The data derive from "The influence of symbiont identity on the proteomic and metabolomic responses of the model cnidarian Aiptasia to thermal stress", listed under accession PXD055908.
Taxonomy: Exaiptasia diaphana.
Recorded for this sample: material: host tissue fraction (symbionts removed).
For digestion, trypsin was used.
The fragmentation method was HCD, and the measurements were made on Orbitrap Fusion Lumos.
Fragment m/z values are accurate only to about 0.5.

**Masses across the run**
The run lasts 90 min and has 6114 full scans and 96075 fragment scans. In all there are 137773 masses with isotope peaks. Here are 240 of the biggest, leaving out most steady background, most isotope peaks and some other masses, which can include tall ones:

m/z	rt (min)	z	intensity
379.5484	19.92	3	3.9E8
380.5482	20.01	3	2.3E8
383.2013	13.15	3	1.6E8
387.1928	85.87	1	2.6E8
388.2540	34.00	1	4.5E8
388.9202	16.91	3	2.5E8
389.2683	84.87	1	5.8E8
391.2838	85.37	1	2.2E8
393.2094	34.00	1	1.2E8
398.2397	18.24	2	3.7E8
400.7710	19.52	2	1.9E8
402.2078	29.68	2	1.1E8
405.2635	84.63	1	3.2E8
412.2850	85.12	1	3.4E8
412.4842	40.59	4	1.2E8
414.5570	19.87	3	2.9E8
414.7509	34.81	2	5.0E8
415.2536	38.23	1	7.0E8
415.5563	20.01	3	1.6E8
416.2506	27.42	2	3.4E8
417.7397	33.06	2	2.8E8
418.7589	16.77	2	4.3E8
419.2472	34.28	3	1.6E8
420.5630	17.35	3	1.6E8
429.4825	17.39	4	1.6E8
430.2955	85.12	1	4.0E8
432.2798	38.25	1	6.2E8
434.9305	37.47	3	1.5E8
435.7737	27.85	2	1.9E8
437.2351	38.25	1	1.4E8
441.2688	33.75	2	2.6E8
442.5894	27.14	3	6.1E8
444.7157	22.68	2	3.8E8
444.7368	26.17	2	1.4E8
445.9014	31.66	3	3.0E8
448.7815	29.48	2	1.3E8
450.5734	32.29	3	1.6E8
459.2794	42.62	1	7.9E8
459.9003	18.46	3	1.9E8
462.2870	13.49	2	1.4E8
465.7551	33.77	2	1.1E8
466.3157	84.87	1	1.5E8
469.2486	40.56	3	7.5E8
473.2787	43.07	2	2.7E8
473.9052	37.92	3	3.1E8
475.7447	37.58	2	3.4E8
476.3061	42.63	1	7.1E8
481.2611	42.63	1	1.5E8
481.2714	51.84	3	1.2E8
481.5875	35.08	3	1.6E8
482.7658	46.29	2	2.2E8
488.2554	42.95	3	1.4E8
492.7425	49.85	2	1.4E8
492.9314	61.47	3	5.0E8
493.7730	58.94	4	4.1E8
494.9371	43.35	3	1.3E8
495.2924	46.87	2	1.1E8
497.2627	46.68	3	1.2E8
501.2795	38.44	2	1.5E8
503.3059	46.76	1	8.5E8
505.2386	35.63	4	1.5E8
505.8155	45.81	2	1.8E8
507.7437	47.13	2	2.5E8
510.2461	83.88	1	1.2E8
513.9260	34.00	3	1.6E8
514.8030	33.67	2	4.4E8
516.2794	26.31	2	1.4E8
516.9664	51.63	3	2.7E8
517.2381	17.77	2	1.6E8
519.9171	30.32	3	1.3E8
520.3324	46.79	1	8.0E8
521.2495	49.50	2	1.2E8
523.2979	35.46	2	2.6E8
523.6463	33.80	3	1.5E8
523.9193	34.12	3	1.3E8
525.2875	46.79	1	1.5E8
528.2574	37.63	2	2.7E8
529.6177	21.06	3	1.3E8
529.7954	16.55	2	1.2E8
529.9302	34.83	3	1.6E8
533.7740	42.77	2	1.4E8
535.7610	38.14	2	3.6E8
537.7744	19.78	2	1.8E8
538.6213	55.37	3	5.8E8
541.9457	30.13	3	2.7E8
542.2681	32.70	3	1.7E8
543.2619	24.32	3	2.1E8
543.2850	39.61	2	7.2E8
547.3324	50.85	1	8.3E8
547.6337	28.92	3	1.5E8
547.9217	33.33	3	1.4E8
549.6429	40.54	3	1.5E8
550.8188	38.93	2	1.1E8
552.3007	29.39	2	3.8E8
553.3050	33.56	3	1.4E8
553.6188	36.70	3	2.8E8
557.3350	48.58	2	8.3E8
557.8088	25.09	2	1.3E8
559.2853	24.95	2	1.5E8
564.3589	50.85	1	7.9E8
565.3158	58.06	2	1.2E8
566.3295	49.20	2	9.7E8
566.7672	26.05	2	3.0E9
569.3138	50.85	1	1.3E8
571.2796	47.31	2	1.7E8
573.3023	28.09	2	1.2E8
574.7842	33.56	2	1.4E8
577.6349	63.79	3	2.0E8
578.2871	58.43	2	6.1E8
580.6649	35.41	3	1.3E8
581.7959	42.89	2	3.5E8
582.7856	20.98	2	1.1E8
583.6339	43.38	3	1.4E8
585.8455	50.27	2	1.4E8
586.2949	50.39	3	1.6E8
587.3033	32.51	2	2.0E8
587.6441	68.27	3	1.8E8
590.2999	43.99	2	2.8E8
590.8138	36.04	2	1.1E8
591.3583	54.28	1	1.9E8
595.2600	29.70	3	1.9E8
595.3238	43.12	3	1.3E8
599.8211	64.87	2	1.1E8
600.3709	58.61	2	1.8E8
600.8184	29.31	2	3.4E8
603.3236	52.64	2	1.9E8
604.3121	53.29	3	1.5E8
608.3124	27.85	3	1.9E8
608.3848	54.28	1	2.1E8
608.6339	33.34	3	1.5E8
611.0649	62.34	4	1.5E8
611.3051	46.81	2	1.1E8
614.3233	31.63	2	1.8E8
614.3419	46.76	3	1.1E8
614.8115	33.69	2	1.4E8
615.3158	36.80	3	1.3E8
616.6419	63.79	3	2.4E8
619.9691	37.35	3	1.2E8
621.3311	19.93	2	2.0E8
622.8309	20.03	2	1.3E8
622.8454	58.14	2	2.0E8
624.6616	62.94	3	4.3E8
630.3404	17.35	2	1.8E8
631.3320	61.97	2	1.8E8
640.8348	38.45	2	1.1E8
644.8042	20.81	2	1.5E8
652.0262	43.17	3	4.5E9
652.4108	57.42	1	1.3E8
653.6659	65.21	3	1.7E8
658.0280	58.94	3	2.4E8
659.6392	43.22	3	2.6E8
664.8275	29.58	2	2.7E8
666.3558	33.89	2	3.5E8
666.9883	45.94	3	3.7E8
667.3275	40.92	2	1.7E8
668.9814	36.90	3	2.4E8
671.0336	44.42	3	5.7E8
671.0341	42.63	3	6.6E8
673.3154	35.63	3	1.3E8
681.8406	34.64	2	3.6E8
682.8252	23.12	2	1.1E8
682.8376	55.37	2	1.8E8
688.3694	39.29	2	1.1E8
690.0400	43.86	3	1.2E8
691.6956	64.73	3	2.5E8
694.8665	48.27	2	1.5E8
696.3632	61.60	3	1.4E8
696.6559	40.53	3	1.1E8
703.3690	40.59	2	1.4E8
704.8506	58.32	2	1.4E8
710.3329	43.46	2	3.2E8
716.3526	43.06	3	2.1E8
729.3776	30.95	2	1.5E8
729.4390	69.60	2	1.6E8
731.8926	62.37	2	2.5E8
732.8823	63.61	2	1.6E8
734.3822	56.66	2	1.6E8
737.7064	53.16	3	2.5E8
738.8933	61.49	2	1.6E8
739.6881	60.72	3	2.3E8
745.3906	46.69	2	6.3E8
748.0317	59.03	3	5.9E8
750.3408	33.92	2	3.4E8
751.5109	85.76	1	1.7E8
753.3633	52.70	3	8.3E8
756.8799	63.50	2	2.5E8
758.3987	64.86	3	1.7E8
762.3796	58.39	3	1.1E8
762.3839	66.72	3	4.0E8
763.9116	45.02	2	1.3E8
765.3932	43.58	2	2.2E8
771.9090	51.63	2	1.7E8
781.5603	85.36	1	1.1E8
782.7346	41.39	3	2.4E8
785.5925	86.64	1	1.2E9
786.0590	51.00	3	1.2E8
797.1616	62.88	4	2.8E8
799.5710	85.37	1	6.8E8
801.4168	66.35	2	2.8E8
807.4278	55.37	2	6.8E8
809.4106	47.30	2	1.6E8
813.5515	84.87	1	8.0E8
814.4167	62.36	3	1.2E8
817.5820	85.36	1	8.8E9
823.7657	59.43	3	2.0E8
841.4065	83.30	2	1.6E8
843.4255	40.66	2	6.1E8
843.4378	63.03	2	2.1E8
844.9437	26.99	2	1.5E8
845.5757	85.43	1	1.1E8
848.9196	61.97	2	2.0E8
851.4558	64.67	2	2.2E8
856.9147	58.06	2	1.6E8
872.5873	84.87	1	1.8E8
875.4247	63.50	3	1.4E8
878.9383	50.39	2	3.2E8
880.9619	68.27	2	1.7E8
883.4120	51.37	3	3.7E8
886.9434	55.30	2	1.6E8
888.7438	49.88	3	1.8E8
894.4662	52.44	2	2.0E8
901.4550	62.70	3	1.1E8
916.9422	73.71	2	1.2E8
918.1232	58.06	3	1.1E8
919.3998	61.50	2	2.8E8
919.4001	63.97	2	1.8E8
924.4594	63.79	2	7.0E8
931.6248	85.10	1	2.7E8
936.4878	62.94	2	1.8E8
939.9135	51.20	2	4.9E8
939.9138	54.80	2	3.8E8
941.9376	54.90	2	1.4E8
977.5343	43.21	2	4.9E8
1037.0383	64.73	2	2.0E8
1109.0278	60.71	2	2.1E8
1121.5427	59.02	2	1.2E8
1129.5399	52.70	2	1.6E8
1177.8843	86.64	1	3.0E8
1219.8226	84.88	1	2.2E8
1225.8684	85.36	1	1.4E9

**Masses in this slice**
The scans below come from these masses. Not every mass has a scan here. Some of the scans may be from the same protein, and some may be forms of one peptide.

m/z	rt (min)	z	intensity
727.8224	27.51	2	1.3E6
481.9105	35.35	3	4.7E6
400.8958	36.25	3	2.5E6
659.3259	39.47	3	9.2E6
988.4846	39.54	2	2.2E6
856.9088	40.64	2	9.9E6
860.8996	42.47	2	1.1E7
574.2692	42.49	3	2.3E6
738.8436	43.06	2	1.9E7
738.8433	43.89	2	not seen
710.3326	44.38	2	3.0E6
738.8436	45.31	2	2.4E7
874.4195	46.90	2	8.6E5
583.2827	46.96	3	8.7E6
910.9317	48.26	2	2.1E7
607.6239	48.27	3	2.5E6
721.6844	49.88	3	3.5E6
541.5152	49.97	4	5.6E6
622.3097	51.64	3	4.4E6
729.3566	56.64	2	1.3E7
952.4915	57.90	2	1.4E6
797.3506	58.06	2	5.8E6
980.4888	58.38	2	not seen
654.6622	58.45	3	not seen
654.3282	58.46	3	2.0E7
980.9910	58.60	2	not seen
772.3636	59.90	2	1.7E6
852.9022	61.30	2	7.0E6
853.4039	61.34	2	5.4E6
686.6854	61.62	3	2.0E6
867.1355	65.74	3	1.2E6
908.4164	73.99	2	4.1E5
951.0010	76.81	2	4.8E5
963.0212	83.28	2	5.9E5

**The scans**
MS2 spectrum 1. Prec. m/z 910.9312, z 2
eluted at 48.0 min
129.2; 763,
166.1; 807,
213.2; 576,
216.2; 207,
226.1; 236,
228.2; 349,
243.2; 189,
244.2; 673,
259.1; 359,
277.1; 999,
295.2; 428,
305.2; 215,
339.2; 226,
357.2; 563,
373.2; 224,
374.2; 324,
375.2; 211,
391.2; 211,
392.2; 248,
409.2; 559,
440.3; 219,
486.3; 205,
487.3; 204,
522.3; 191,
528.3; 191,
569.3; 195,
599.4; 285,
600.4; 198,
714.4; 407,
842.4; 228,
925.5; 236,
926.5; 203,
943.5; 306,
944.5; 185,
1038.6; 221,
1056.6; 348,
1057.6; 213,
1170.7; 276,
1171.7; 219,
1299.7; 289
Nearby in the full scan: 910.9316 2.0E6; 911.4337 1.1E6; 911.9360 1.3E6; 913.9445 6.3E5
Annotated peaks: y1 (166.1); y2 (295.2); y3 (409.2); y4 (522.3); b2 (228.2); b3 (357.2); b4 (486.3); b5 (599.4); b6 (714.4); b7 (842.4); b8 (943.5); b9 (1056.6); b10 (1170.7); b11 (1299.7); y2-H2O (277.1); y3-H2O (391.2); y3-NH3 (392.2); b3-H2O (339.2); b8-H2O (925.5); b9-H2O (1038.6); b8 iso1 (944.5); b9 iso1 (1057.6); b10 iso1 (1171.7)
Peptide call: VKEELDQTLNELNEM[Oxidation]
Assignment confidence: almost certain
Could also be: none

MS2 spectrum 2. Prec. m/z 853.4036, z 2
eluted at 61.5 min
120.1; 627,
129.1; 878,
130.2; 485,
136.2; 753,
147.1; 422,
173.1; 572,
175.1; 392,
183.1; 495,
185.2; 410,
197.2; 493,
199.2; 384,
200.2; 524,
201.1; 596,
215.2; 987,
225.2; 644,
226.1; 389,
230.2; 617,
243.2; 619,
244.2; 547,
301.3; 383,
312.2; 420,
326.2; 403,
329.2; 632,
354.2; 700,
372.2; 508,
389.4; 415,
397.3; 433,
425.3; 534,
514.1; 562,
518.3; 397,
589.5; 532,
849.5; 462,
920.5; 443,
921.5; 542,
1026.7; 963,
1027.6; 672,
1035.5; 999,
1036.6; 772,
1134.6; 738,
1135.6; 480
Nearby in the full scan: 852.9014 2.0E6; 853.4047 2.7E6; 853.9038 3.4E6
Annotated peaks: y1 (147.1); y3 (389.4); y4 (518.3); y5 (589.5); y7 (849.5); y8 (920.5); y9 (1035.5); y10 (1134.6); b2 (243.2); b3 (372.2); y1-H2O (129.1); b2-H2O (225.2); b3-H2O (354.2); a2 (215.2); y7++ or b4-H2O (425.3); y9 iso1 (1036.6); y10 iso1 (1135.6)
Peptide call: ELEAQVDAMEAELEK picked at isotope +1
Assignment confidence: almost certain
Could also be: none

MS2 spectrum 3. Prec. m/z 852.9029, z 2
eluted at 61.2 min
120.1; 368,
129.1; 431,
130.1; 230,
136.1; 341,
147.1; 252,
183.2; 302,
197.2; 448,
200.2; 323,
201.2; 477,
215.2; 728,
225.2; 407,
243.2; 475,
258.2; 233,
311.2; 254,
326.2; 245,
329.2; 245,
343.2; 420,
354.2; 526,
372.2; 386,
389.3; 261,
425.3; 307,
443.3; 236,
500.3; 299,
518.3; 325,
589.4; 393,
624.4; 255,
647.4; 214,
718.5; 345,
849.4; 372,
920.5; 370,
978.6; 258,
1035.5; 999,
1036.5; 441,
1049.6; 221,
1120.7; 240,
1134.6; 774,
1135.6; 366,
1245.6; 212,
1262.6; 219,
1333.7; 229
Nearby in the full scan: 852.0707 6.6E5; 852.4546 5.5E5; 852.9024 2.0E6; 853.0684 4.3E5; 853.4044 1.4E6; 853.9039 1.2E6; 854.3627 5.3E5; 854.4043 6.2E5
Annotated peaks: y1 (147.1); y3 (389.3); y5 (589.4); y6 (718.5); y7 (849.4); y8 (920.5); y9 (1035.5); y10 (1134.6); y11 (1262.6); y12 (1333.7); b2 (243.2); b3 (372.2); b4 (443.3); y1-H2O (129.1); y2-H2O (258.2); y4-H2O (500.3); y11-NH3 (1245.6); b2-H2O (225.2); b3-H2O (354.2); a2 (215.2); b4-H2O or y7++ (425.3); y4 or y9++ (518.3); y9 iso1 (1036.5); y10 iso1 (1135.6)
Peptide call: ELEAQVDAMEAELEK
Assignment confidence: almost certain
Could also be: none

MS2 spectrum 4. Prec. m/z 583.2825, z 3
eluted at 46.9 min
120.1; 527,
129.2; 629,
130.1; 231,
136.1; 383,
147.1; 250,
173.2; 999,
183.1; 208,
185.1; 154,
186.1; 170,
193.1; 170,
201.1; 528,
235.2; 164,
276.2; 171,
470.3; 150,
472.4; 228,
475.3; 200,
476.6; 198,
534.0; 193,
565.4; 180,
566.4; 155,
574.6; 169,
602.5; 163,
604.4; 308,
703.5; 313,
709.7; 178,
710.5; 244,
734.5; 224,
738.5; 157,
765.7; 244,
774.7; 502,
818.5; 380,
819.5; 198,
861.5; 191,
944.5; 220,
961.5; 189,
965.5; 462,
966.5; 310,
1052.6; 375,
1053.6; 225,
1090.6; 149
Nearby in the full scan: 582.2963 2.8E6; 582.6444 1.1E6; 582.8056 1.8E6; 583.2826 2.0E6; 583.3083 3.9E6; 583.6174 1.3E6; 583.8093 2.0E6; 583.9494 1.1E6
Annotated peaks: y1 (147.1); y2 (276.2); y8 (961.5); y9 (1090.6); y10++ (602.5); y12++ (709.7); y13++ (774.7); b2 (201.1); y1-H2O (129.2); y8-H2O++ (472.4); b2-H2O (183.1); a2 (173.2)
Peptide call: SLESQLEEAEERAEK
Assignment confidence: almost certain
Could also be: none

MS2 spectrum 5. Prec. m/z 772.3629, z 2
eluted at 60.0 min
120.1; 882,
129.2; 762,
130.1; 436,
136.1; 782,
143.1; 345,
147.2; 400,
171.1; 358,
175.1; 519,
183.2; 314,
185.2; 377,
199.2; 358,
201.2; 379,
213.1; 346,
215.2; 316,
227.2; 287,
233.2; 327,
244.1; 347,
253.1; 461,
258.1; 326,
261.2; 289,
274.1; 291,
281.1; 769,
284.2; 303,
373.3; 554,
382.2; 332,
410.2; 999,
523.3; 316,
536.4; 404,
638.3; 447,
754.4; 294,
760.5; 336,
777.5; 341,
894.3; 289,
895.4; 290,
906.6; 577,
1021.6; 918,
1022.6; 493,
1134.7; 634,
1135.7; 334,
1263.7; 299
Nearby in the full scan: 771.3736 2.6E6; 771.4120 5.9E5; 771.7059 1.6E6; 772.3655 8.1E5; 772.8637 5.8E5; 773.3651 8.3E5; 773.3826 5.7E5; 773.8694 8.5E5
Annotated peaks: y1 (175.1); y4 (536.4); y6 (777.5); y7 (906.6); y8 (1021.6); y9 (1134.7); y10 (1263.7); b2 (281.1); b3 (410.2); b4 (523.3); b5 (638.3); b7 (895.4); a2 (253.1); a3 (382.2); imm F (120.1); y8 iso1 (1022.6); y9 iso1 (1135.7)
Peptide call: C[Pyro-carbamidomethyl]HELDEQITFLR
Assignment confidence: more likely than not
Could also be: none

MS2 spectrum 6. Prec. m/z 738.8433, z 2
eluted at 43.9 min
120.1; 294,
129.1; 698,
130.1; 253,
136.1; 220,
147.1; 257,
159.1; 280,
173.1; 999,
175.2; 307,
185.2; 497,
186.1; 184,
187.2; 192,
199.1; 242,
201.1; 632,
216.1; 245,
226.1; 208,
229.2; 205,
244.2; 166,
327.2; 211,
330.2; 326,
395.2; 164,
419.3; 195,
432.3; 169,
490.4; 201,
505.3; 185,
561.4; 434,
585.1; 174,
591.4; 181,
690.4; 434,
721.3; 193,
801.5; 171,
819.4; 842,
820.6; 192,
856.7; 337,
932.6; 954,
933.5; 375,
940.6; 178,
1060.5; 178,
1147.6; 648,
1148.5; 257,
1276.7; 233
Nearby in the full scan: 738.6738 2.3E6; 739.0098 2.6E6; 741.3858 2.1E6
Annotated peaks: y1 (175.2); y3 (490.4); y4 (561.4); y5 (690.4); y6 (819.4); y7 (932.6); y8 (1060.5); y9 (1147.6); y10 (1276.7); b2 (201.1); b3 (330.2); y6-H2O (801.5); a2 (173.1); y6 iso1 (820.6); y7 iso1 (933.5); y9 iso1 (1148.5)
Peptide call: SLESQLEEAEE[Carbamidomethyl]R
Assignment confidence: less likely
Could also be: SLESQLEEAE[Carbamidomethyl]ER (less likely)
The site of the modification is ambiguous.

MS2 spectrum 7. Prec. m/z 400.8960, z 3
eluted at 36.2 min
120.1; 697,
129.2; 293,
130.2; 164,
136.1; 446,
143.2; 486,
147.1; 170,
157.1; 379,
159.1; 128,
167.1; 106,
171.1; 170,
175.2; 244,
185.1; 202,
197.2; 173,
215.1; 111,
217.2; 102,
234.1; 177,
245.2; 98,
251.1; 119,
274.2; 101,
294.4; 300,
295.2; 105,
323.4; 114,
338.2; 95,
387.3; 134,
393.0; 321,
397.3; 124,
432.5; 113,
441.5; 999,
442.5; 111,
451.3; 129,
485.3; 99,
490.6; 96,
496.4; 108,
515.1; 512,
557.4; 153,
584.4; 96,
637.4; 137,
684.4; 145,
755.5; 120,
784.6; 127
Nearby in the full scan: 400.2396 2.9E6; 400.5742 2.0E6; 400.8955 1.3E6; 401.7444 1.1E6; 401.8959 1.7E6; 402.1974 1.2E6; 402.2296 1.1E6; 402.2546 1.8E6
Annotated peaks: none made
Peptide call: unknown

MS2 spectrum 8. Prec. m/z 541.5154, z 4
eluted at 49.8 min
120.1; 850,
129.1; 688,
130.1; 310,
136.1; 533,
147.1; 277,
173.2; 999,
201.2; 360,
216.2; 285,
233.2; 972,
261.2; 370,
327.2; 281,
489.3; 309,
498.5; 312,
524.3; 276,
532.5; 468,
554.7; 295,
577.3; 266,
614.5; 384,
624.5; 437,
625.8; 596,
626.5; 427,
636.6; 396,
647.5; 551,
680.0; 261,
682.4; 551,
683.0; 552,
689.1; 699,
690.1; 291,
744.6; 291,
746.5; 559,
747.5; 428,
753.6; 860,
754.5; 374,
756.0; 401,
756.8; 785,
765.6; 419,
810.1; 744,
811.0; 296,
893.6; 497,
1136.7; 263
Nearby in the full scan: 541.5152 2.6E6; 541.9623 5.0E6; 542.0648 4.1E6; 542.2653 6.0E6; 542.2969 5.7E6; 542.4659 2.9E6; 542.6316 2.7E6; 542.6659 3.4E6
Relative to scan 4, the neutral mass is about 415.21 Da heavier. Shared peaks include that scan's b2 and y1. Moved by the same mass, divided by the ion's charge: scan 4's y10++ to 810.1 (y14++ here).
Annotated peaks: y1 (147.1); y9++ (524.3); y11++ (624.5); y12++ (689.1); y13++ (753.6); y14++ (810.1); b2 (201.2); y1-H2O (129.1); y2-H2O (216.2); y12-H2O++ (680.0); b11-H2O++ (614.5); a2 (173.2); y15-H2O+++ or b15+++ (577.3)
Peptide call: SLESQLEEAEERAEKAESK
Assignment confidence: highly likely
Could also be: none

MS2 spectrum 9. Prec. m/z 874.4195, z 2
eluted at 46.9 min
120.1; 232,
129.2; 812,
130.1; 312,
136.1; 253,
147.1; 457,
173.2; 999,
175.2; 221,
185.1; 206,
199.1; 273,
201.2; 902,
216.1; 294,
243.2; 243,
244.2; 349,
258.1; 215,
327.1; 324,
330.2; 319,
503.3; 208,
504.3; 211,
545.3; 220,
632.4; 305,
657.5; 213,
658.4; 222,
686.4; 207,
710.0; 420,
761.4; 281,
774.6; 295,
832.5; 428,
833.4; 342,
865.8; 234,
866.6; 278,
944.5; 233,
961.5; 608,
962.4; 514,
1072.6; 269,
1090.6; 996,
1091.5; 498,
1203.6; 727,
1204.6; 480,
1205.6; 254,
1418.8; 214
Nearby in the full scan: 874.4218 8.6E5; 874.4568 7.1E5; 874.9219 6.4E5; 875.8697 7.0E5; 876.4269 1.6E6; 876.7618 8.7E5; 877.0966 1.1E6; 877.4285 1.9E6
The same neutral mass as scan 4, in a different charge state and at about the same time. Recurring here: that scan's b2, y1, y8, y9, y12++ and y13++.
Annotated peaks: y1 (147.1); y4 (503.3); y5 (632.4); y6 (761.4); y7 (832.5); y8 (961.5); y9 (1090.6); y10 (1203.6); y12 (1418.8); y12++ (710.0); y13++ (774.6); b2 (201.2); b3 (330.2); b5 (545.3); b6 (658.4); y1-H2O (129.2); y2-H2O (258.1); y8-NH3 (944.5); y9-H2O (1072.6); y11-H2O++ (657.5); a2 (173.2); precursor-H2O++ (865.8); y9 iso1 (1091.5); y10 iso1 (1204.6)
Peptide call: SLESQLEEAEERAEK
Assignment confidence: almost certain
Could also be: none

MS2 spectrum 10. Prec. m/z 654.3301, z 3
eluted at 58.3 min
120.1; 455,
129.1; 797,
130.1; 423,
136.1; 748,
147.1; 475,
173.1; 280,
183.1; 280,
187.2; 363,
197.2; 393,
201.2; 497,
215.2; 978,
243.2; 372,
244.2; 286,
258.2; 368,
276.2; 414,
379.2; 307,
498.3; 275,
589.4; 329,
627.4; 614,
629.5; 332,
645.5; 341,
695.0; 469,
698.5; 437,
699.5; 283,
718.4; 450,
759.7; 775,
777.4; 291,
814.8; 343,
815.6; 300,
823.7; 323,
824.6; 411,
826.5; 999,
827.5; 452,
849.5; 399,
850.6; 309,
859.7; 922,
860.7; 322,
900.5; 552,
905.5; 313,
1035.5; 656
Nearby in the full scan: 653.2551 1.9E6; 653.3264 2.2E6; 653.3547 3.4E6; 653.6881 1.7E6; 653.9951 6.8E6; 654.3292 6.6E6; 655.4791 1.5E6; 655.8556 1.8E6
Annotated peaks: y1 (147.1); y2 (276.2); y5 (589.4); y6 (718.4); y7 (849.5); y9 (1035.5); b4 (498.3); b5 (627.4); b6 (698.5); b7 (826.5); b14-H2O++ (777.4); b7 iso1 (827.5)
Peptide call: VRELEAQVDAMEAELEK picked at isotope +1
Assignment confidence: almost certain
Could also be: none

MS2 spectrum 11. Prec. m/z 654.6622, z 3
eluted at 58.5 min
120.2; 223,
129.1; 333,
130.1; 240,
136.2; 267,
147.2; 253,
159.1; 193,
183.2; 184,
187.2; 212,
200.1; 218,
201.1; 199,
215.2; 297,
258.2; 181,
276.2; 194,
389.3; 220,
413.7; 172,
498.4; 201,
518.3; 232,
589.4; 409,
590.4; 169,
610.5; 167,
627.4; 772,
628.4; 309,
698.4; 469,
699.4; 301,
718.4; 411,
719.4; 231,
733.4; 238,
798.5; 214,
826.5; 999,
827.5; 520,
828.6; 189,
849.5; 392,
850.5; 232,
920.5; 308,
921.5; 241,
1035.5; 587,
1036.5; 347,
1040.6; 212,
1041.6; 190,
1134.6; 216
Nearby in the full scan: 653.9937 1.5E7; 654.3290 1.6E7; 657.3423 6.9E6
Annotated peaks: y1 (147.2); y2 (276.2); y3 (389.3); y4 (518.3); y5 (589.4); y6 (718.4); y7 (849.5); y8 (920.5); y9 (1035.5); y10 (1134.6); b4 (498.4); b5 (627.4); b6 (698.4); b7 (826.5); b7++ (413.7); b9 (1040.6); y2-H2O (258.2); b5-NH3 (610.5); a7 (798.5); y5 iso1 (590.4); b5 iso1 (628.4); y6 iso1 (719.4); b7 iso1 (827.5); y7 iso1 (850.5); y9 iso1 (1036.5)
Peptide call: VRELEAQVDAMEAELEK picked at isotope +2
Assignment confidence: almost certain
Could also be: none

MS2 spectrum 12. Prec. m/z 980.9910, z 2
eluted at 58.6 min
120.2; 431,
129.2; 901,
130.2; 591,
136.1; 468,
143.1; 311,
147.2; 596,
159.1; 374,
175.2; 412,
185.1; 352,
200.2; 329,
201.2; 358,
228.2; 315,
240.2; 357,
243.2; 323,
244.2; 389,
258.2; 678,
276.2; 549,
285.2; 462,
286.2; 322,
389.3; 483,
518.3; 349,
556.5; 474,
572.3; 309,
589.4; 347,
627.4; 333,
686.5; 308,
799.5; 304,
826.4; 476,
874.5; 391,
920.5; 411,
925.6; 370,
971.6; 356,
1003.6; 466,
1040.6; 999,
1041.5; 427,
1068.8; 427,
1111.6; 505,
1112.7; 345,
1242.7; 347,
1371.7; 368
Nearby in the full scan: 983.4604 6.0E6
Annotated peaks: y1 (147.2); y2 (276.2); y3 (389.3); y4 (518.3); y5 (589.4); y8 (920.5); b5 (627.4); b7 (826.4); b8 (925.6); b9 (1040.6); b10 (1111.6); b10++ (556.5); b11 (1242.7); b12 (1371.7); b12++ (686.5); y1-H2O (129.2); a2 (228.2); precursor-H2O++ (971.6); b9 iso1 (1041.5); b10 iso1 (1112.7)
Peptide call: VRELEAQVDAMEAELEK picked at isotope +1
Assignment confidence: almost certain
Could also be: none

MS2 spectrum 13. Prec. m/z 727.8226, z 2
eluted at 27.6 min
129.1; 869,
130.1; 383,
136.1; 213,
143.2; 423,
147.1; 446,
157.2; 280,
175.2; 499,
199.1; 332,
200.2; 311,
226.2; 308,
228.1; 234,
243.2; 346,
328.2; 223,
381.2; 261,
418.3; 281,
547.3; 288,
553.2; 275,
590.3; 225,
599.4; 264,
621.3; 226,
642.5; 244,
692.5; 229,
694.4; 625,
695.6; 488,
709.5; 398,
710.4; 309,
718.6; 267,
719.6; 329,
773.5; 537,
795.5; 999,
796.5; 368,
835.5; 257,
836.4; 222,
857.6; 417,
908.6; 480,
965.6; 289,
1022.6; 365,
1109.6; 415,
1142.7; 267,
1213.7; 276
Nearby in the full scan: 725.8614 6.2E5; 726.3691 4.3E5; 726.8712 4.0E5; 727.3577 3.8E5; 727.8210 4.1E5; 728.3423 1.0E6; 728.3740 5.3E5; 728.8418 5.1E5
Annotated peaks: y1 (175.2); y3 (418.3); y5 (694.4); y6 (795.5); y7 (908.6); y8 (1022.6); y9 (1109.6); y1-H2O (157.2); b2-H2O (199.1); b3-H2O (328.2); b6-H2O (642.5); b5 or y4 (547.3); y6 iso1 (796.5)
Peptide call: ESESNLTFENER
Assignment confidence: almost certain
Could also be: none

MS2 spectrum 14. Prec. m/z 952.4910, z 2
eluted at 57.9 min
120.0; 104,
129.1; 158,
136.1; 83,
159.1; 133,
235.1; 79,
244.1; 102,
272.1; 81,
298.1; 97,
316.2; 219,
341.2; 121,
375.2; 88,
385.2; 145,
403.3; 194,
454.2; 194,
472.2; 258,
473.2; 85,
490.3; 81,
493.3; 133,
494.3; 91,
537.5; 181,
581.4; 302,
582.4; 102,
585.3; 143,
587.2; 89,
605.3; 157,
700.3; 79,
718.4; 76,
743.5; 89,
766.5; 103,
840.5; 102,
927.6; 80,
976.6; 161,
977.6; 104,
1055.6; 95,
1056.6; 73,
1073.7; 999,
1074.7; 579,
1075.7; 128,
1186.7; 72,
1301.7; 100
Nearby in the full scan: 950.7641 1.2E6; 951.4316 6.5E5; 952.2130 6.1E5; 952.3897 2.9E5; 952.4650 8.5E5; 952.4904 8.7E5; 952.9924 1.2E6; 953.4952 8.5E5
Annotated peaks: y5 (581.4); y7 (766.5); y9 (976.6); y10 (1073.7); y10++ (537.5); y11 (1186.7); y12 (1301.7); b3 (316.2); b4 (403.3); b5 (490.3); b7 (718.4); y10-H2O (1055.6); b3-H2O (298.1); b4-H2O (385.2); b5-H2O (472.2); b6-H2O (585.3); b7-H2O (700.3); a4 (375.2); b5-H2O iso1 (473.2); y5 iso1 (582.4); y9 iso1 (977.6); y10 iso1 (1074.7)
Peptide call: [Acetyl]-ASDSSLDLPPLGQPHLSK
Assignment confidence: almost certain
Could also be: none

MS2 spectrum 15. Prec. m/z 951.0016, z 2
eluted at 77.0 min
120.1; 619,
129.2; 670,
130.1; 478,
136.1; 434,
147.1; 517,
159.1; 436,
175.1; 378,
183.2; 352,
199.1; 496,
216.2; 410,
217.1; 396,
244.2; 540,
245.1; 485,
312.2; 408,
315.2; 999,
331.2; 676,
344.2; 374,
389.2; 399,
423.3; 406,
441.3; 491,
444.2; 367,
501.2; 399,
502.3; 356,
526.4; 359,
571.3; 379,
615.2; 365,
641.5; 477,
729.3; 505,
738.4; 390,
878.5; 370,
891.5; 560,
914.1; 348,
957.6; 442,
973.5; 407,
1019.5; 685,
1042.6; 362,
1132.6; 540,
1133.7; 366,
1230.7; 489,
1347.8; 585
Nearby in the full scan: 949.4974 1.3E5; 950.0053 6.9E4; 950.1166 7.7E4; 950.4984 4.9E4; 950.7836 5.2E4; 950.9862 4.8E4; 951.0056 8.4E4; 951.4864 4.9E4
Annotated peaks: y1 (175.1); y8 (891.5); y9 (1019.5); y10 (1132.6); y12 (1347.8); b3 (312.2); b4 (441.3); b4-H2O (423.3); y10 iso1 (1133.7)
Peptide call: [Gln->pyro-Glu]-QLSEISQIQTQLSSVTR
Assignment confidence: almost certain
Could also be: none

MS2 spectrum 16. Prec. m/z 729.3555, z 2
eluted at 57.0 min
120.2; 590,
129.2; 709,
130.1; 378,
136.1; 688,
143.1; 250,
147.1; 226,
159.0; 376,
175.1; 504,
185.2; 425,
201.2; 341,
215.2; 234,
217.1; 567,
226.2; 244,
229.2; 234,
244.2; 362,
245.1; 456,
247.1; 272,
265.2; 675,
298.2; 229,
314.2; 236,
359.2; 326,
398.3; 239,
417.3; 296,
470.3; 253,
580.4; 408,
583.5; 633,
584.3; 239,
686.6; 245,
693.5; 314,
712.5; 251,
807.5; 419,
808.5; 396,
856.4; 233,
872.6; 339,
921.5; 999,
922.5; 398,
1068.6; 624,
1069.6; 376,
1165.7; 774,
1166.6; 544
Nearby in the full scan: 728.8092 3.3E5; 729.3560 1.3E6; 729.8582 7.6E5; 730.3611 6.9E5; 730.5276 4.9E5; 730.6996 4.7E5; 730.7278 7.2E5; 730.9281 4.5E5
Annotated peaks: y1 (175.1); y3 (417.3); y4 (580.4); y5 (693.5); y6 (807.5); y7 (921.5); y8 (1068.6); y9 (1165.7); y9++ (583.5); a2 (265.2); imm F (120.2); imm Y (136.1); y7 iso1 (922.5); y8 iso1 (1069.6); y9 iso1 (1166.6)
Peptide call: EYPFNNLYLER
Assignment confidence: almost certain
Could also be: none

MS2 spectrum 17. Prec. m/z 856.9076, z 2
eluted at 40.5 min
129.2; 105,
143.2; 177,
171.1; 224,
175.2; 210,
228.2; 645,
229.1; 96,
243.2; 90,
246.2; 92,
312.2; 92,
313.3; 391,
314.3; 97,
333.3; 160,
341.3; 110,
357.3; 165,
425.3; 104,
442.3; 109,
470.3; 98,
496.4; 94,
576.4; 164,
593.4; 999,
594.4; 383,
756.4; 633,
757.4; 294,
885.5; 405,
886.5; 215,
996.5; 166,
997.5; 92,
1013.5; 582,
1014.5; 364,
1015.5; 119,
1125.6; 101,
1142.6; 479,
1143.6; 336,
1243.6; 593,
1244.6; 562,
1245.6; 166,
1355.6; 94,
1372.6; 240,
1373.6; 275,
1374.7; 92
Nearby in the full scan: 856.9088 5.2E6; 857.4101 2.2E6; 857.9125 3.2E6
Annotated peaks: y1 (175.2); y2 (246.2); y3 (333.3); y4 (496.4); y5 (593.4); y6 (756.4); y7 (885.5); y8 (1013.5); y9 (1142.6); y10 (1243.6); y11 (1372.6); b2 (171.1); b3 (228.2); b4 (341.3); b5 (470.3); y5-NH3 (576.4); y8-NH3 (996.5); y9-NH3 (1125.6); y11-NH3 (1355.6); a2 (143.2); a4 (313.3); a5 (442.3); y5 iso1 (594.4); y6 iso1 (757.4); y7 iso1 (886.5); y8-NH3 iso1 (997.5); y8 iso1 (1014.5); y9 iso1 (1143.6); y10 iso1 (1244.6)
Peptide call: LGGLETEQEYPYSAR
Assignment confidence: almost certain
Could also be: none

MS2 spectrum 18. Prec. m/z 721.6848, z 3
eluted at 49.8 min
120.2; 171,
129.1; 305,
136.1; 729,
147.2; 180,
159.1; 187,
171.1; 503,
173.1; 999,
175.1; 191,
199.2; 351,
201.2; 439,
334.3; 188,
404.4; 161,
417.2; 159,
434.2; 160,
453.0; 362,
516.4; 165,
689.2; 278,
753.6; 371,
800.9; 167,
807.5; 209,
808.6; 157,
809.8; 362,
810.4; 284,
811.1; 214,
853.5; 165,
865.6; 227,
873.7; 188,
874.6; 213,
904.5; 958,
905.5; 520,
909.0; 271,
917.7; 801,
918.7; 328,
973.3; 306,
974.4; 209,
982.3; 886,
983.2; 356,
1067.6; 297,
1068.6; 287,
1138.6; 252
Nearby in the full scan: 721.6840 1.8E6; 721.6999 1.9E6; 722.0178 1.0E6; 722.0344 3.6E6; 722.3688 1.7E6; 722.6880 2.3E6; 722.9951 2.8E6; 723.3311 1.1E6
Same neutral mass as scan 8, at another charge and at about the same time. The peaks in common include scan 8's b2, y1, y12++, y13++ and y14++.
Annotated peaks: y1 (147.2); y4 (434.2); y12++ (689.2); y13++ (753.6); y14++ (809.8); y15++ (873.7); y16++ (917.7); y17++ (982.3); b2 (201.2); b4 (417.2); b15++ (865.6); y1-H2O (129.1); a2 (173.1)
Peptide call: SLESQLEEAEERAEKAESK
Assignment confidence: almost certain
Could also be: none

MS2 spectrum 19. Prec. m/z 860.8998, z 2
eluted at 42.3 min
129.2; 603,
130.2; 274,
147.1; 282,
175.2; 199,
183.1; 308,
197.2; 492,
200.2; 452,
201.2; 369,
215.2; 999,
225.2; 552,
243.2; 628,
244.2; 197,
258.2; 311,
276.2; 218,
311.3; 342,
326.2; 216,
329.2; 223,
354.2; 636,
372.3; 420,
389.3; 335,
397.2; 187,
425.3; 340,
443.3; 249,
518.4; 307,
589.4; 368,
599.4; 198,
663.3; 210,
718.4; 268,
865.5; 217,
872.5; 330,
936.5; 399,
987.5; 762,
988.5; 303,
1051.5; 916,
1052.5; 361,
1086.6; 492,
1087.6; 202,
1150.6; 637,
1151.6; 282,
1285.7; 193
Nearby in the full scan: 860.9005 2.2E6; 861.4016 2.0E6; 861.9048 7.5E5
Relative to scan 3, the neutral mass is about 15.99 Da heavier. Recurring here: that scan's b2, b3, b4, y1, y3, y5 and y6. Moved by the same mass: scan 3's y7 to 865.5, y8 to 936.5, y9 to 1051.5, y10 to 1150.6.
Annotated peaks: y1 (147.1); y2 (276.2); y3 (389.3); y4 (518.4); y5 (589.4); y6 (718.4); y7 (865.5); y8 (936.5); y9 (1051.5); y10 (1150.6); b2 (243.2); b3 (372.3); b4 (443.3); y1-H2O (129.2); y2-H2O (258.2); b2-H2O (225.2); b3-H2O (354.2); b4-H2O (425.3); a2 (215.2); y9 iso1 (1052.5); y10 iso1 (1151.6)
Peptide call: ELEAQVDAM[Oxidation]EAELEK
Assignment confidence: almost certain
Could also be: none

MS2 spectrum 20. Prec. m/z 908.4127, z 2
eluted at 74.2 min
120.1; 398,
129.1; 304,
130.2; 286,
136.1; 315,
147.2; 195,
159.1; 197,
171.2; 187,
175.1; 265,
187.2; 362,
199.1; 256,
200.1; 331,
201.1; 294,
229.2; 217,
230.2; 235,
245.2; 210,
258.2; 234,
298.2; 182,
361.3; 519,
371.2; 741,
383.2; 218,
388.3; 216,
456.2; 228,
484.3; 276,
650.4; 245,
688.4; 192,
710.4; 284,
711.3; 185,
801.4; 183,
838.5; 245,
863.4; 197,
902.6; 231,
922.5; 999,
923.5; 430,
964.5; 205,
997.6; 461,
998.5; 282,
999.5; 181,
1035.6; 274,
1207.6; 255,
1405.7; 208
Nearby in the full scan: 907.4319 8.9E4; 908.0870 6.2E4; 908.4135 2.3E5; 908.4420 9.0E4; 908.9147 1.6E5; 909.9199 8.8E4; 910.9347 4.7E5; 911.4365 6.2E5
Annotated peaks: y1 (175.1); y2 (361.3); y5 (710.4); y7 (922.5); y8 (1035.6); y10 (1207.6); y12 (1405.7); b3 (298.2); a4 (383.2); imm F (120.1); imm W (159.1); y7 iso1 (923.5)
Peptide call: [Gln->pyro-Glu]-QADIPTGDIPDSFDWR
Assignment confidence: almost certain
Could also be: none

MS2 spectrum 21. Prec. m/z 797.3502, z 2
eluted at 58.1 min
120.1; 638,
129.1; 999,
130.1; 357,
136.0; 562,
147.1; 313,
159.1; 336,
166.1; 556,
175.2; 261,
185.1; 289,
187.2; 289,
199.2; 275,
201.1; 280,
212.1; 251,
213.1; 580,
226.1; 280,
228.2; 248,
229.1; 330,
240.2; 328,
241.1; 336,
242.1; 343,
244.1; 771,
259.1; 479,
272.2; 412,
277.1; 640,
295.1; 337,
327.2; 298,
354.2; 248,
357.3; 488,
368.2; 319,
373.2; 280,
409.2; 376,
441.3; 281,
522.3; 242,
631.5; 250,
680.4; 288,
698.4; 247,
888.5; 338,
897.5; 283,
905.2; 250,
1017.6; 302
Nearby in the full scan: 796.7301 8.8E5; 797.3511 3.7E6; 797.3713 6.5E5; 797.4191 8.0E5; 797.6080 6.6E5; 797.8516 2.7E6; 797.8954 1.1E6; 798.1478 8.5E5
Compared with scan 1, this peptide measures about 227.16 Da lighter. The peaks in common include scan 1's y1, y2, y3 and y4. Shifted by that mass: scan 1's b4 to 259.1 (b2 here).
Annotated peaks: y1 (166.1); y2 (295.1); y3 (409.2); y4 (522.3); b2 (259.1); b2-H2O (241.1); b3-H2O (354.2); b6-H2O (698.4)
Peptide call: EELDQTLNELNEM[Oxidation]
Assignment confidence: highly likely
Could also be: none

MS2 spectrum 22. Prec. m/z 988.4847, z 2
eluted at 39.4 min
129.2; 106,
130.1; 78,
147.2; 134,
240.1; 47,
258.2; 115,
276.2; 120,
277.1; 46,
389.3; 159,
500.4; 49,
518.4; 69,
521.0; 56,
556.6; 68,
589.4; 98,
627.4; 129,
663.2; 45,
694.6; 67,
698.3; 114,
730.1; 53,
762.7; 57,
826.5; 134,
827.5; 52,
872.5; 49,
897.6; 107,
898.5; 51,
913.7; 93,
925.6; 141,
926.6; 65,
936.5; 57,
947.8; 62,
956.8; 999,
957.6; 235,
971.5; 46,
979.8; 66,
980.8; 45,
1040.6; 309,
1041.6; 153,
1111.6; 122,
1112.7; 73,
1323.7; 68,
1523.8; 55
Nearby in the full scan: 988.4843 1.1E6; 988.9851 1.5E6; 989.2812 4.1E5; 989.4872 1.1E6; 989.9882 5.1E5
Relative to scan 19, this peptide measures about 255.17 Da heavier. The peaks in common include scan 19's y1, y2, y3, y4, y5 and y8. Shifted by that mass: that scan's b3 to 627.4 (b5 here), b4 to 698.3 (b6 here).
Annotated peaks: y1 (147.2); y2 (276.2); y3 (389.3); y4 (518.4); y5 (589.4); y8 (936.5); b5 (627.4); b6 (698.3); b7 (826.5); b8 (925.6); b9 (1040.6); b9++ (521.0); b10 (1111.6); b10++ (556.6); b13++ (730.1); y1-H2O (129.2); y2-H2O (258.2); y4-H2O (500.4); a8 (897.6); b7 iso1 (827.5); b8 iso1 (926.6); b9 iso1 (1041.6); b10 iso1 (1112.7)
Peptide call: VRELEAQVDAM[Oxidation]EAELEK
Assignment confidence: almost certain
Could also be: none

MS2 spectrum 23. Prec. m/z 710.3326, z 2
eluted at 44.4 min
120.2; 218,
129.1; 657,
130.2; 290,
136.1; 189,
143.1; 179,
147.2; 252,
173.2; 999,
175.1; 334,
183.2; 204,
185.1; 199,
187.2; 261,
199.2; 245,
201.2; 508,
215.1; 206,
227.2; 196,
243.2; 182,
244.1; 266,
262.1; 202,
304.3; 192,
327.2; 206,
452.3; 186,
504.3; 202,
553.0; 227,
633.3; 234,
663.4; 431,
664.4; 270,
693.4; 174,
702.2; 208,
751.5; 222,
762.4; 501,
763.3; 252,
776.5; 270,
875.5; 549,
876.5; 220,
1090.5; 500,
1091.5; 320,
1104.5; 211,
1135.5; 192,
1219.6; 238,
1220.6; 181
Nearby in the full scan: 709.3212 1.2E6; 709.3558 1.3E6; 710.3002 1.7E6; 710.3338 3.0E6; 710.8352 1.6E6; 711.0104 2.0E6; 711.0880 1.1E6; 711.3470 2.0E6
Relative to scan 9, the neutral mass is about 328.17 Da lighter. The peaks in common include scan 9's b2. Moved by the same mass: scan 9's y4 to 175.1 (y1 here), y5 to 304.3 (y2 here), y7 to 504.3 (y4 here), y8 to 633.3 (y5 here), y9 to 762.4 (y6 here).
Annotated peaks: y1 (175.1); y2 (304.3); y4 (504.3); y5 (633.3); y6 (762.4); y7 (875.5); y9 (1090.5); y10 (1219.6); b2 (201.2); b2-H2O (183.2); a2 (173.2); y6 iso1 (763.3); y7 iso1 (876.5); y9 iso1 (1091.5); y10 iso1 (1220.6)
Peptide call: SLESQLEEAEER
Assignment confidence: almost certain
Could also be: none

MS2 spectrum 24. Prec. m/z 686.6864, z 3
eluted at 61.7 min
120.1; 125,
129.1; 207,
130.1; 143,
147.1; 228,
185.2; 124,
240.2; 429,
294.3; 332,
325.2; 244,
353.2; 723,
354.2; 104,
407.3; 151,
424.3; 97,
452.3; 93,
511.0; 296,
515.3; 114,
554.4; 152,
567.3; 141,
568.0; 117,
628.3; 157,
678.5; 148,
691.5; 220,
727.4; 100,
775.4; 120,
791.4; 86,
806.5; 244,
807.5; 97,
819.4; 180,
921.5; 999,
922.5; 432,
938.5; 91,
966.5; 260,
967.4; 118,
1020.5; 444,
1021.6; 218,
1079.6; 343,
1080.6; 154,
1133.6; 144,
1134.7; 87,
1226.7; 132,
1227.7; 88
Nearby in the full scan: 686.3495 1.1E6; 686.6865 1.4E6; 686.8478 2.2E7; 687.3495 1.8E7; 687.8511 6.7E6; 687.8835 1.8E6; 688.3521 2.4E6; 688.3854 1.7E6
Annotated peaks: y6 (806.5); b2-H2O (240.2); y3-H2O or b7++ (407.3); b4 or y7++ (452.3); imm F (120.1); y6 iso1 (807.5)
Peptide call: EQPPFVDLTQPAFYHIR
Assignment confidence: about even
Could also be: PSKEKITPEQIEEC[Carbamidomethyl]IEK (less likely)
Different peptides fit this precursor.

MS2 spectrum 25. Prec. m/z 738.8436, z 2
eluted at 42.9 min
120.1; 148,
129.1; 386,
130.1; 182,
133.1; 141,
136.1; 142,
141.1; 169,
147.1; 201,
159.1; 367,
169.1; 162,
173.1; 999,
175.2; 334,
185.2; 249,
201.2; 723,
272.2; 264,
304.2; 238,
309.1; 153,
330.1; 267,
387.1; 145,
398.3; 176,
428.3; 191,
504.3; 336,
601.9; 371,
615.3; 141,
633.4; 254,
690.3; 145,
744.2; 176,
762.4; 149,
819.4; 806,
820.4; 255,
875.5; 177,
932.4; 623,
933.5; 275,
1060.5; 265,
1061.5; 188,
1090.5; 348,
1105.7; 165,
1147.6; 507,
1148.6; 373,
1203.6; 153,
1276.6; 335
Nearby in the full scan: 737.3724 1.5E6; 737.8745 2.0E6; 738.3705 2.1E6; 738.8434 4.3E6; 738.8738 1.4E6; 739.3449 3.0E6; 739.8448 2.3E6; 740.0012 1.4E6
Annotated peaks: y1 (175.2); y2 (304.2); y4 (504.3); y5 (633.4); y6 (819.4); y7 (932.4); y8 (1060.5); y9 (1147.6); y10 (1276.6); b2 (201.2); b3 (330.1); y5-H2O (615.3); a2 (173.1); y6 iso1 (820.4); y7 iso1 (933.5); y8 iso1 (1061.5); y9 iso1 (1148.6)
Peptide call: SLESQLE[Carbamidomethyl]EAEER
Assignment confidence: about even
Could also be: SLESQLEE[Carbamidomethyl]AEER (less likely)
The site of the modification is ambiguous.

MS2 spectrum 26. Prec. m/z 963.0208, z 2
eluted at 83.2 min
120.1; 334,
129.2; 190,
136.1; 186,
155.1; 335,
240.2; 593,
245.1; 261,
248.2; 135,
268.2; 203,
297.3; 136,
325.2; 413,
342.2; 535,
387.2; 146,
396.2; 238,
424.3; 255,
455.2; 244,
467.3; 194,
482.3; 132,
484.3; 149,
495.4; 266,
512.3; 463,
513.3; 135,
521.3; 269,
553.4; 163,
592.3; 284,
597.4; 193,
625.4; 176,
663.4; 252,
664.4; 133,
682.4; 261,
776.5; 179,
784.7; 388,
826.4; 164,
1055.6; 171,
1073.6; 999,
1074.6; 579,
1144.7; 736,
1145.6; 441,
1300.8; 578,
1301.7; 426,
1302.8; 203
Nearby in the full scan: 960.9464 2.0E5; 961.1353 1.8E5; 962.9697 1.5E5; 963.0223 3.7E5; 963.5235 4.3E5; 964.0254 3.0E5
Annotated peaks: y2 (248.2); y5 (521.3); y6 (592.3); y7 (663.4); y8 (776.5); y11 (1073.6); y12 (1144.7); y14 (1300.8); y17++ (784.7); b4 (455.2); b5 (512.3); b6 (625.4); b7 (682.4); y1-H2O (129.2); y11-H2O (1055.6); b5-NH3 (495.4); a5 (484.3); a6 (597.4); imm F (120.1); b5 iso1 (513.3); y11 iso1 (1074.6); y12 iso1 (1145.6); y14 iso1 (1301.7)
Peptide call: [Gln->pyro-Glu]-QVFPGIGVAPSLLAAGTDTK
Assignment confidence: almost certain
Could also be: none

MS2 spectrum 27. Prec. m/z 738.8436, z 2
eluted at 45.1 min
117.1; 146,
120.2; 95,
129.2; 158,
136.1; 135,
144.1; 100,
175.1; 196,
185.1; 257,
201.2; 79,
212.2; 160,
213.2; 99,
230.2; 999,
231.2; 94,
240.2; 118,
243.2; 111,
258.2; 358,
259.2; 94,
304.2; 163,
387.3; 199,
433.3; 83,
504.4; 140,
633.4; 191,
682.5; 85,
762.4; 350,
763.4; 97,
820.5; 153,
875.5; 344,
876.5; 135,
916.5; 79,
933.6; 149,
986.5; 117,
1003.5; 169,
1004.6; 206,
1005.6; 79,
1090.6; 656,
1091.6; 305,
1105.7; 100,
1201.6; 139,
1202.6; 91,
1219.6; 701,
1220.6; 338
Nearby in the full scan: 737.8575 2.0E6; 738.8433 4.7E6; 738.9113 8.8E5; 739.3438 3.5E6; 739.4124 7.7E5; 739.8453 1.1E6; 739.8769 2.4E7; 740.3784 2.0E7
Compared with scan 23, the neutral mass is about 57.02 Da heavier. Recurring here: that scan's y1, y2, y4, y5, y6, y7, y9 and y10. Shifted by that mass: scan 23's b2 to 258.2.
Annotated peaks: y1 (175.1); y2 (304.2); y3 (433.3); y4 (504.4); y5 (633.4); y6 (762.4); y7 (875.5); y8 (1003.5); y9 (1090.6); y10 (1219.6); b2 (258.2); b3 (387.3); y8-NH3 (986.5); y10-H2O (1201.6); b2-H2O (240.2); a1 (117.1); a2 (230.2); y6 iso1 (763.4); y7 iso1 (876.5); y9 iso1 (1091.6); y10 iso1 (1220.6)
Peptide call: [Carbamidomethyl]-SLESQLEEAEER
Assignment confidence: about even
Could also be: none

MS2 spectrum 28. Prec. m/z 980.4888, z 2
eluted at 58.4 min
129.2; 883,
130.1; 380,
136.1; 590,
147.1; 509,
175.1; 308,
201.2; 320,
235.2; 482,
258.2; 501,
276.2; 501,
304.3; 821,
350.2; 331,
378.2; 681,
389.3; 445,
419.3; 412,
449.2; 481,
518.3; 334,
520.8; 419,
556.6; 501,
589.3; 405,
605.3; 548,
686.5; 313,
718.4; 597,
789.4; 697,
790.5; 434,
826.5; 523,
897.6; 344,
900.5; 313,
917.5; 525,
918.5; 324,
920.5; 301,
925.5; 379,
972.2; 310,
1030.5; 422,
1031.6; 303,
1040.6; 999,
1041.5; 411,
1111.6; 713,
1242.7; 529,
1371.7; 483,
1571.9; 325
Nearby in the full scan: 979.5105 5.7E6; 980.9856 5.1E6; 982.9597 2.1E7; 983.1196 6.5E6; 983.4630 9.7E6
Compared with scan 22, this peptide measures about 15.99 Da lighter. Shared peaks include scan 22's b9, b9++, b10, y1, y2, y3, y4 and y5. Moved by the same mass: that scan's y8 to 920.5.
Annotated peaks: y1 (147.1); y2 (276.2); y3 (389.3); y4 (518.3); y5 (589.3); y6 (718.4); y8 (920.5); b7 (826.5); b8 (925.5); b9 (1040.6); b9++ (520.8); b10 (1111.6); b11 (1242.7); b12 (1371.7); b12++ (686.5); b14 (1571.9); y1-H2O (129.2); b9 iso1 (1041.5)
Peptide call: VRELEAQVDAMEAELEK
Assignment confidence: almost certain
Could also be: none

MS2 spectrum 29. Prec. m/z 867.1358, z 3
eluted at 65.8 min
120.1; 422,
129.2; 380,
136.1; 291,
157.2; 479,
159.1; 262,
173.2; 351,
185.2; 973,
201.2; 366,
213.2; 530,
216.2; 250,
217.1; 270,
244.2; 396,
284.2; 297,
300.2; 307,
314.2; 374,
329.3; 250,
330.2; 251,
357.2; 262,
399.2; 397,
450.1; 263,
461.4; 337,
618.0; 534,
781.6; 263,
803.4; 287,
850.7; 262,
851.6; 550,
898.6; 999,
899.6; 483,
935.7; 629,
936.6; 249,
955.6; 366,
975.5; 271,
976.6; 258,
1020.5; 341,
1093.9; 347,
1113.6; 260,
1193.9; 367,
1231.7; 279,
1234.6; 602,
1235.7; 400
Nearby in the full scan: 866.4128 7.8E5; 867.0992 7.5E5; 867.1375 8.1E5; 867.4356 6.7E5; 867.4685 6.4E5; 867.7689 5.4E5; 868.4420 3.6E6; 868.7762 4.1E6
Annotated peaks: y5 (461.4); y10 (898.6); y10++ (450.1); y13 (1231.7); y20++ (1020.5); y21++ (1093.9); y23++ (1193.9); b2 (213.2); b3 (300.2); b15++ (850.7); y1-H2O (129.2); y19-H2O++ (975.5); a2 (185.2); imm F (120.1); imm Y (136.1)
Peptide call: IVSLFAEQNDLHYAVPGGLIGVGTK picked at isotope +1
Assignment confidence: highly likely
Could also be: none

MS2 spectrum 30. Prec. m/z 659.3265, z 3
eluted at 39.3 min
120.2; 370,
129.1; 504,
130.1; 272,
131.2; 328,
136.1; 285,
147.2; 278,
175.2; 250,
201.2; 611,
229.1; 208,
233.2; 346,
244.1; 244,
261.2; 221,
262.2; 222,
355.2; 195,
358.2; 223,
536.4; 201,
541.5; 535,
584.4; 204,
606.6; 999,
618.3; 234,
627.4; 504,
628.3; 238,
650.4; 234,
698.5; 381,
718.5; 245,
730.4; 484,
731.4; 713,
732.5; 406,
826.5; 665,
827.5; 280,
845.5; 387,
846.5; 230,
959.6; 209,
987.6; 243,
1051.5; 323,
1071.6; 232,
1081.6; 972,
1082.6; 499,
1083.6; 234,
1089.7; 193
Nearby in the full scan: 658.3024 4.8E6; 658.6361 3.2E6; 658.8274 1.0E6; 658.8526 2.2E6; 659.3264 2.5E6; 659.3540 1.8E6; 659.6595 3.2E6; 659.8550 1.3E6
Same neutral mass as scan 22, in a different charge state and at about the same time. The peaks in common include that scan's b5, b6, b7 and y1.
Annotated peaks: y1 (147.2); y6 (718.5); y9 (1051.5); b5 (627.4); b6 (698.5); b7 (826.5); b5 iso1 (628.3); b7 iso1 (827.5)
Peptide call: VRELEAQVDAM[Oxidation]EAELEK
Assignment confidence: highly likely
Could also be: none

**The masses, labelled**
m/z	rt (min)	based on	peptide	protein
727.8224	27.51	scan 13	ESESNLTFENER	Calponin-homology (CH) domain-containing protein (A0A913XWM3)
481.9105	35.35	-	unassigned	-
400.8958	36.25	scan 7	unassigned	-
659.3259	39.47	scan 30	VRELEAQVDAM[Oxidation]EAELEK	Tropomyosin (A0A913Y901)
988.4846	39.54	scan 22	VRELEAQVDAM[Oxidation]EAELEK	Tropomyosin (A0A913Y901)
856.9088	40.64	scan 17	LGGLETEQEYPYSAR	Uncharacterized protein (A0A913X0J2)
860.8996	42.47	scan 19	ELEAQVDAM[Oxidation]EAELEK	Tropomyosin (A0A913Y901)
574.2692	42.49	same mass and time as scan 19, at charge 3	ELEAQVDAM[Oxidation]EAELEK	Tropomyosin (A0A913Y901)
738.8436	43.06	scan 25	SLESQLE[Carbamidomethyl]EAEER (only a guess)	Tropomyosin (A0A913Y901), if the peptide is right
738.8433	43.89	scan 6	SLESQLEEAEE[Carbamidomethyl]R (only a guess)	Tropomyosin (A0A913Y901), if the peptide is right
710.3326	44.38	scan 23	SLESQLEEAEER	Tropomyosin (A0A913Y901)
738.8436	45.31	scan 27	[Carbamidomethyl]-SLESQLEEAEER (uncertain)	Tropomyosin (A0A913Y901), if the peptide is right
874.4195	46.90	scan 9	SLESQLEEAEERAEK	Tropomyosin (A0A913Y901)
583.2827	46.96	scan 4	SLESQLEEAEERAEK	Tropomyosin (A0A913Y901)
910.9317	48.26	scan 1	VKEELDQTLNELNEM[Oxidation]	Tropomyosin (A0A913Y901)
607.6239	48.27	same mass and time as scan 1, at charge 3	VKEELDQTLNELNEM[Oxidation]	Tropomyosin (A0A913Y901)
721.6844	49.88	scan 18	SLESQLEEAEERAEKAESK	Tropomyosin (A0A913Y901)
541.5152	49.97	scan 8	SLESQLEEAEERAEKAESK	Tropomyosin (A0A913Y901)
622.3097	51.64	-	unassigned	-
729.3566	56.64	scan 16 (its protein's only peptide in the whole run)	EYPFNNLYLER	Uncharacterized protein (A0A913XSG8) (rests on one peptide)
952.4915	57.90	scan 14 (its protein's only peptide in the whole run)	[Acetyl]-ASDSSLDLPPLGQPHLSK	protein-synthesizing GTPase (A0A913WXN8) (rests on one peptide)
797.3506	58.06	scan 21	EELDQTLNELNEM[Oxidation]	Tropomyosin (A0A913Y901)
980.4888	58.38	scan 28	VRELEAQVDAMEAELEK	Tropomyosin (A0A913Y901)
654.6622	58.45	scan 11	VRELEAQVDAMEAELEK picked at isotope +2	Tropomyosin (A0A913Y901)
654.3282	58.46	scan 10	VRELEAQVDAMEAELEK picked at isotope +1	Tropomyosin (A0A913Y901)
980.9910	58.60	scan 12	VRELEAQVDAMEAELEK picked at isotope +1	Tropomyosin (A0A913Y901)
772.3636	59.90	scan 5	C[Pyro-carbamidomethyl]HELDEQITFLR (uncertain)	Calponin-homology (CH) domain-containing protein (A0A913XWM3), if the peptide is right
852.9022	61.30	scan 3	ELEAQVDAMEAELEK	Tropomyosin (A0A913Y901)
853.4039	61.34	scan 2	ELEAQVDAMEAELEK picked at isotope +1	Tropomyosin (A0A913Y901)
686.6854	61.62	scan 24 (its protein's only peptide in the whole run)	EQPPFVDLTQPAFYHIR (uncertain)	Uncharacterized protein (A0A913XM30), if the peptide is right (rests on one peptide)
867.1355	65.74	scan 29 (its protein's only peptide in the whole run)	IVSLFAEQNDLHYAVPGGLIGVGTK picked at isotope +1	protein-synthesizing GTPase (A0A913WXN8) (rests on one peptide)
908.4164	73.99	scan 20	[Gln->pyro-Glu]-QADIPTGDIPDSFDWR	Uncharacterized protein (A0A913X0J2)
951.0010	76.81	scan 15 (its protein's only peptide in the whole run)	[Gln->pyro-Glu]-QLSEISQIQTQLSSVTR	Leucine-rich repeat-containing protein 45 (A0A913WXW4) (rests on one peptide)
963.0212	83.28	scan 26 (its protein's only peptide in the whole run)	[Gln->pyro-Glu]-QVFPGIGVAPSLLAAGTDTK	Peptidase M20 dimerisation domain-containing protein (A0A913XH22) (rests on one peptide)

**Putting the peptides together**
- Scans 1, 2, 3, 4, 8, 9, 10, 11, 12, 18, 19, 21, 22, 23, 28 and 30: 7 peptides of Tropomyosin (A0A913Y901). These scans cover residues 185-220 and 228-242 of its 242 residues. Scans 6, 25 and 27 may belong here too.
- Scans 14 and 29: 2 peptides of protein-synthesizing GTPase (A0A913WXN8). These scans cover residues 2-19 and 320-344 of its 471 residues.
- Scans 17 and 20: 2 peptides of Uncharacterized protein (A0A913X0J2). These scans cover residues 259-274 and 344-358 of its 484 residues.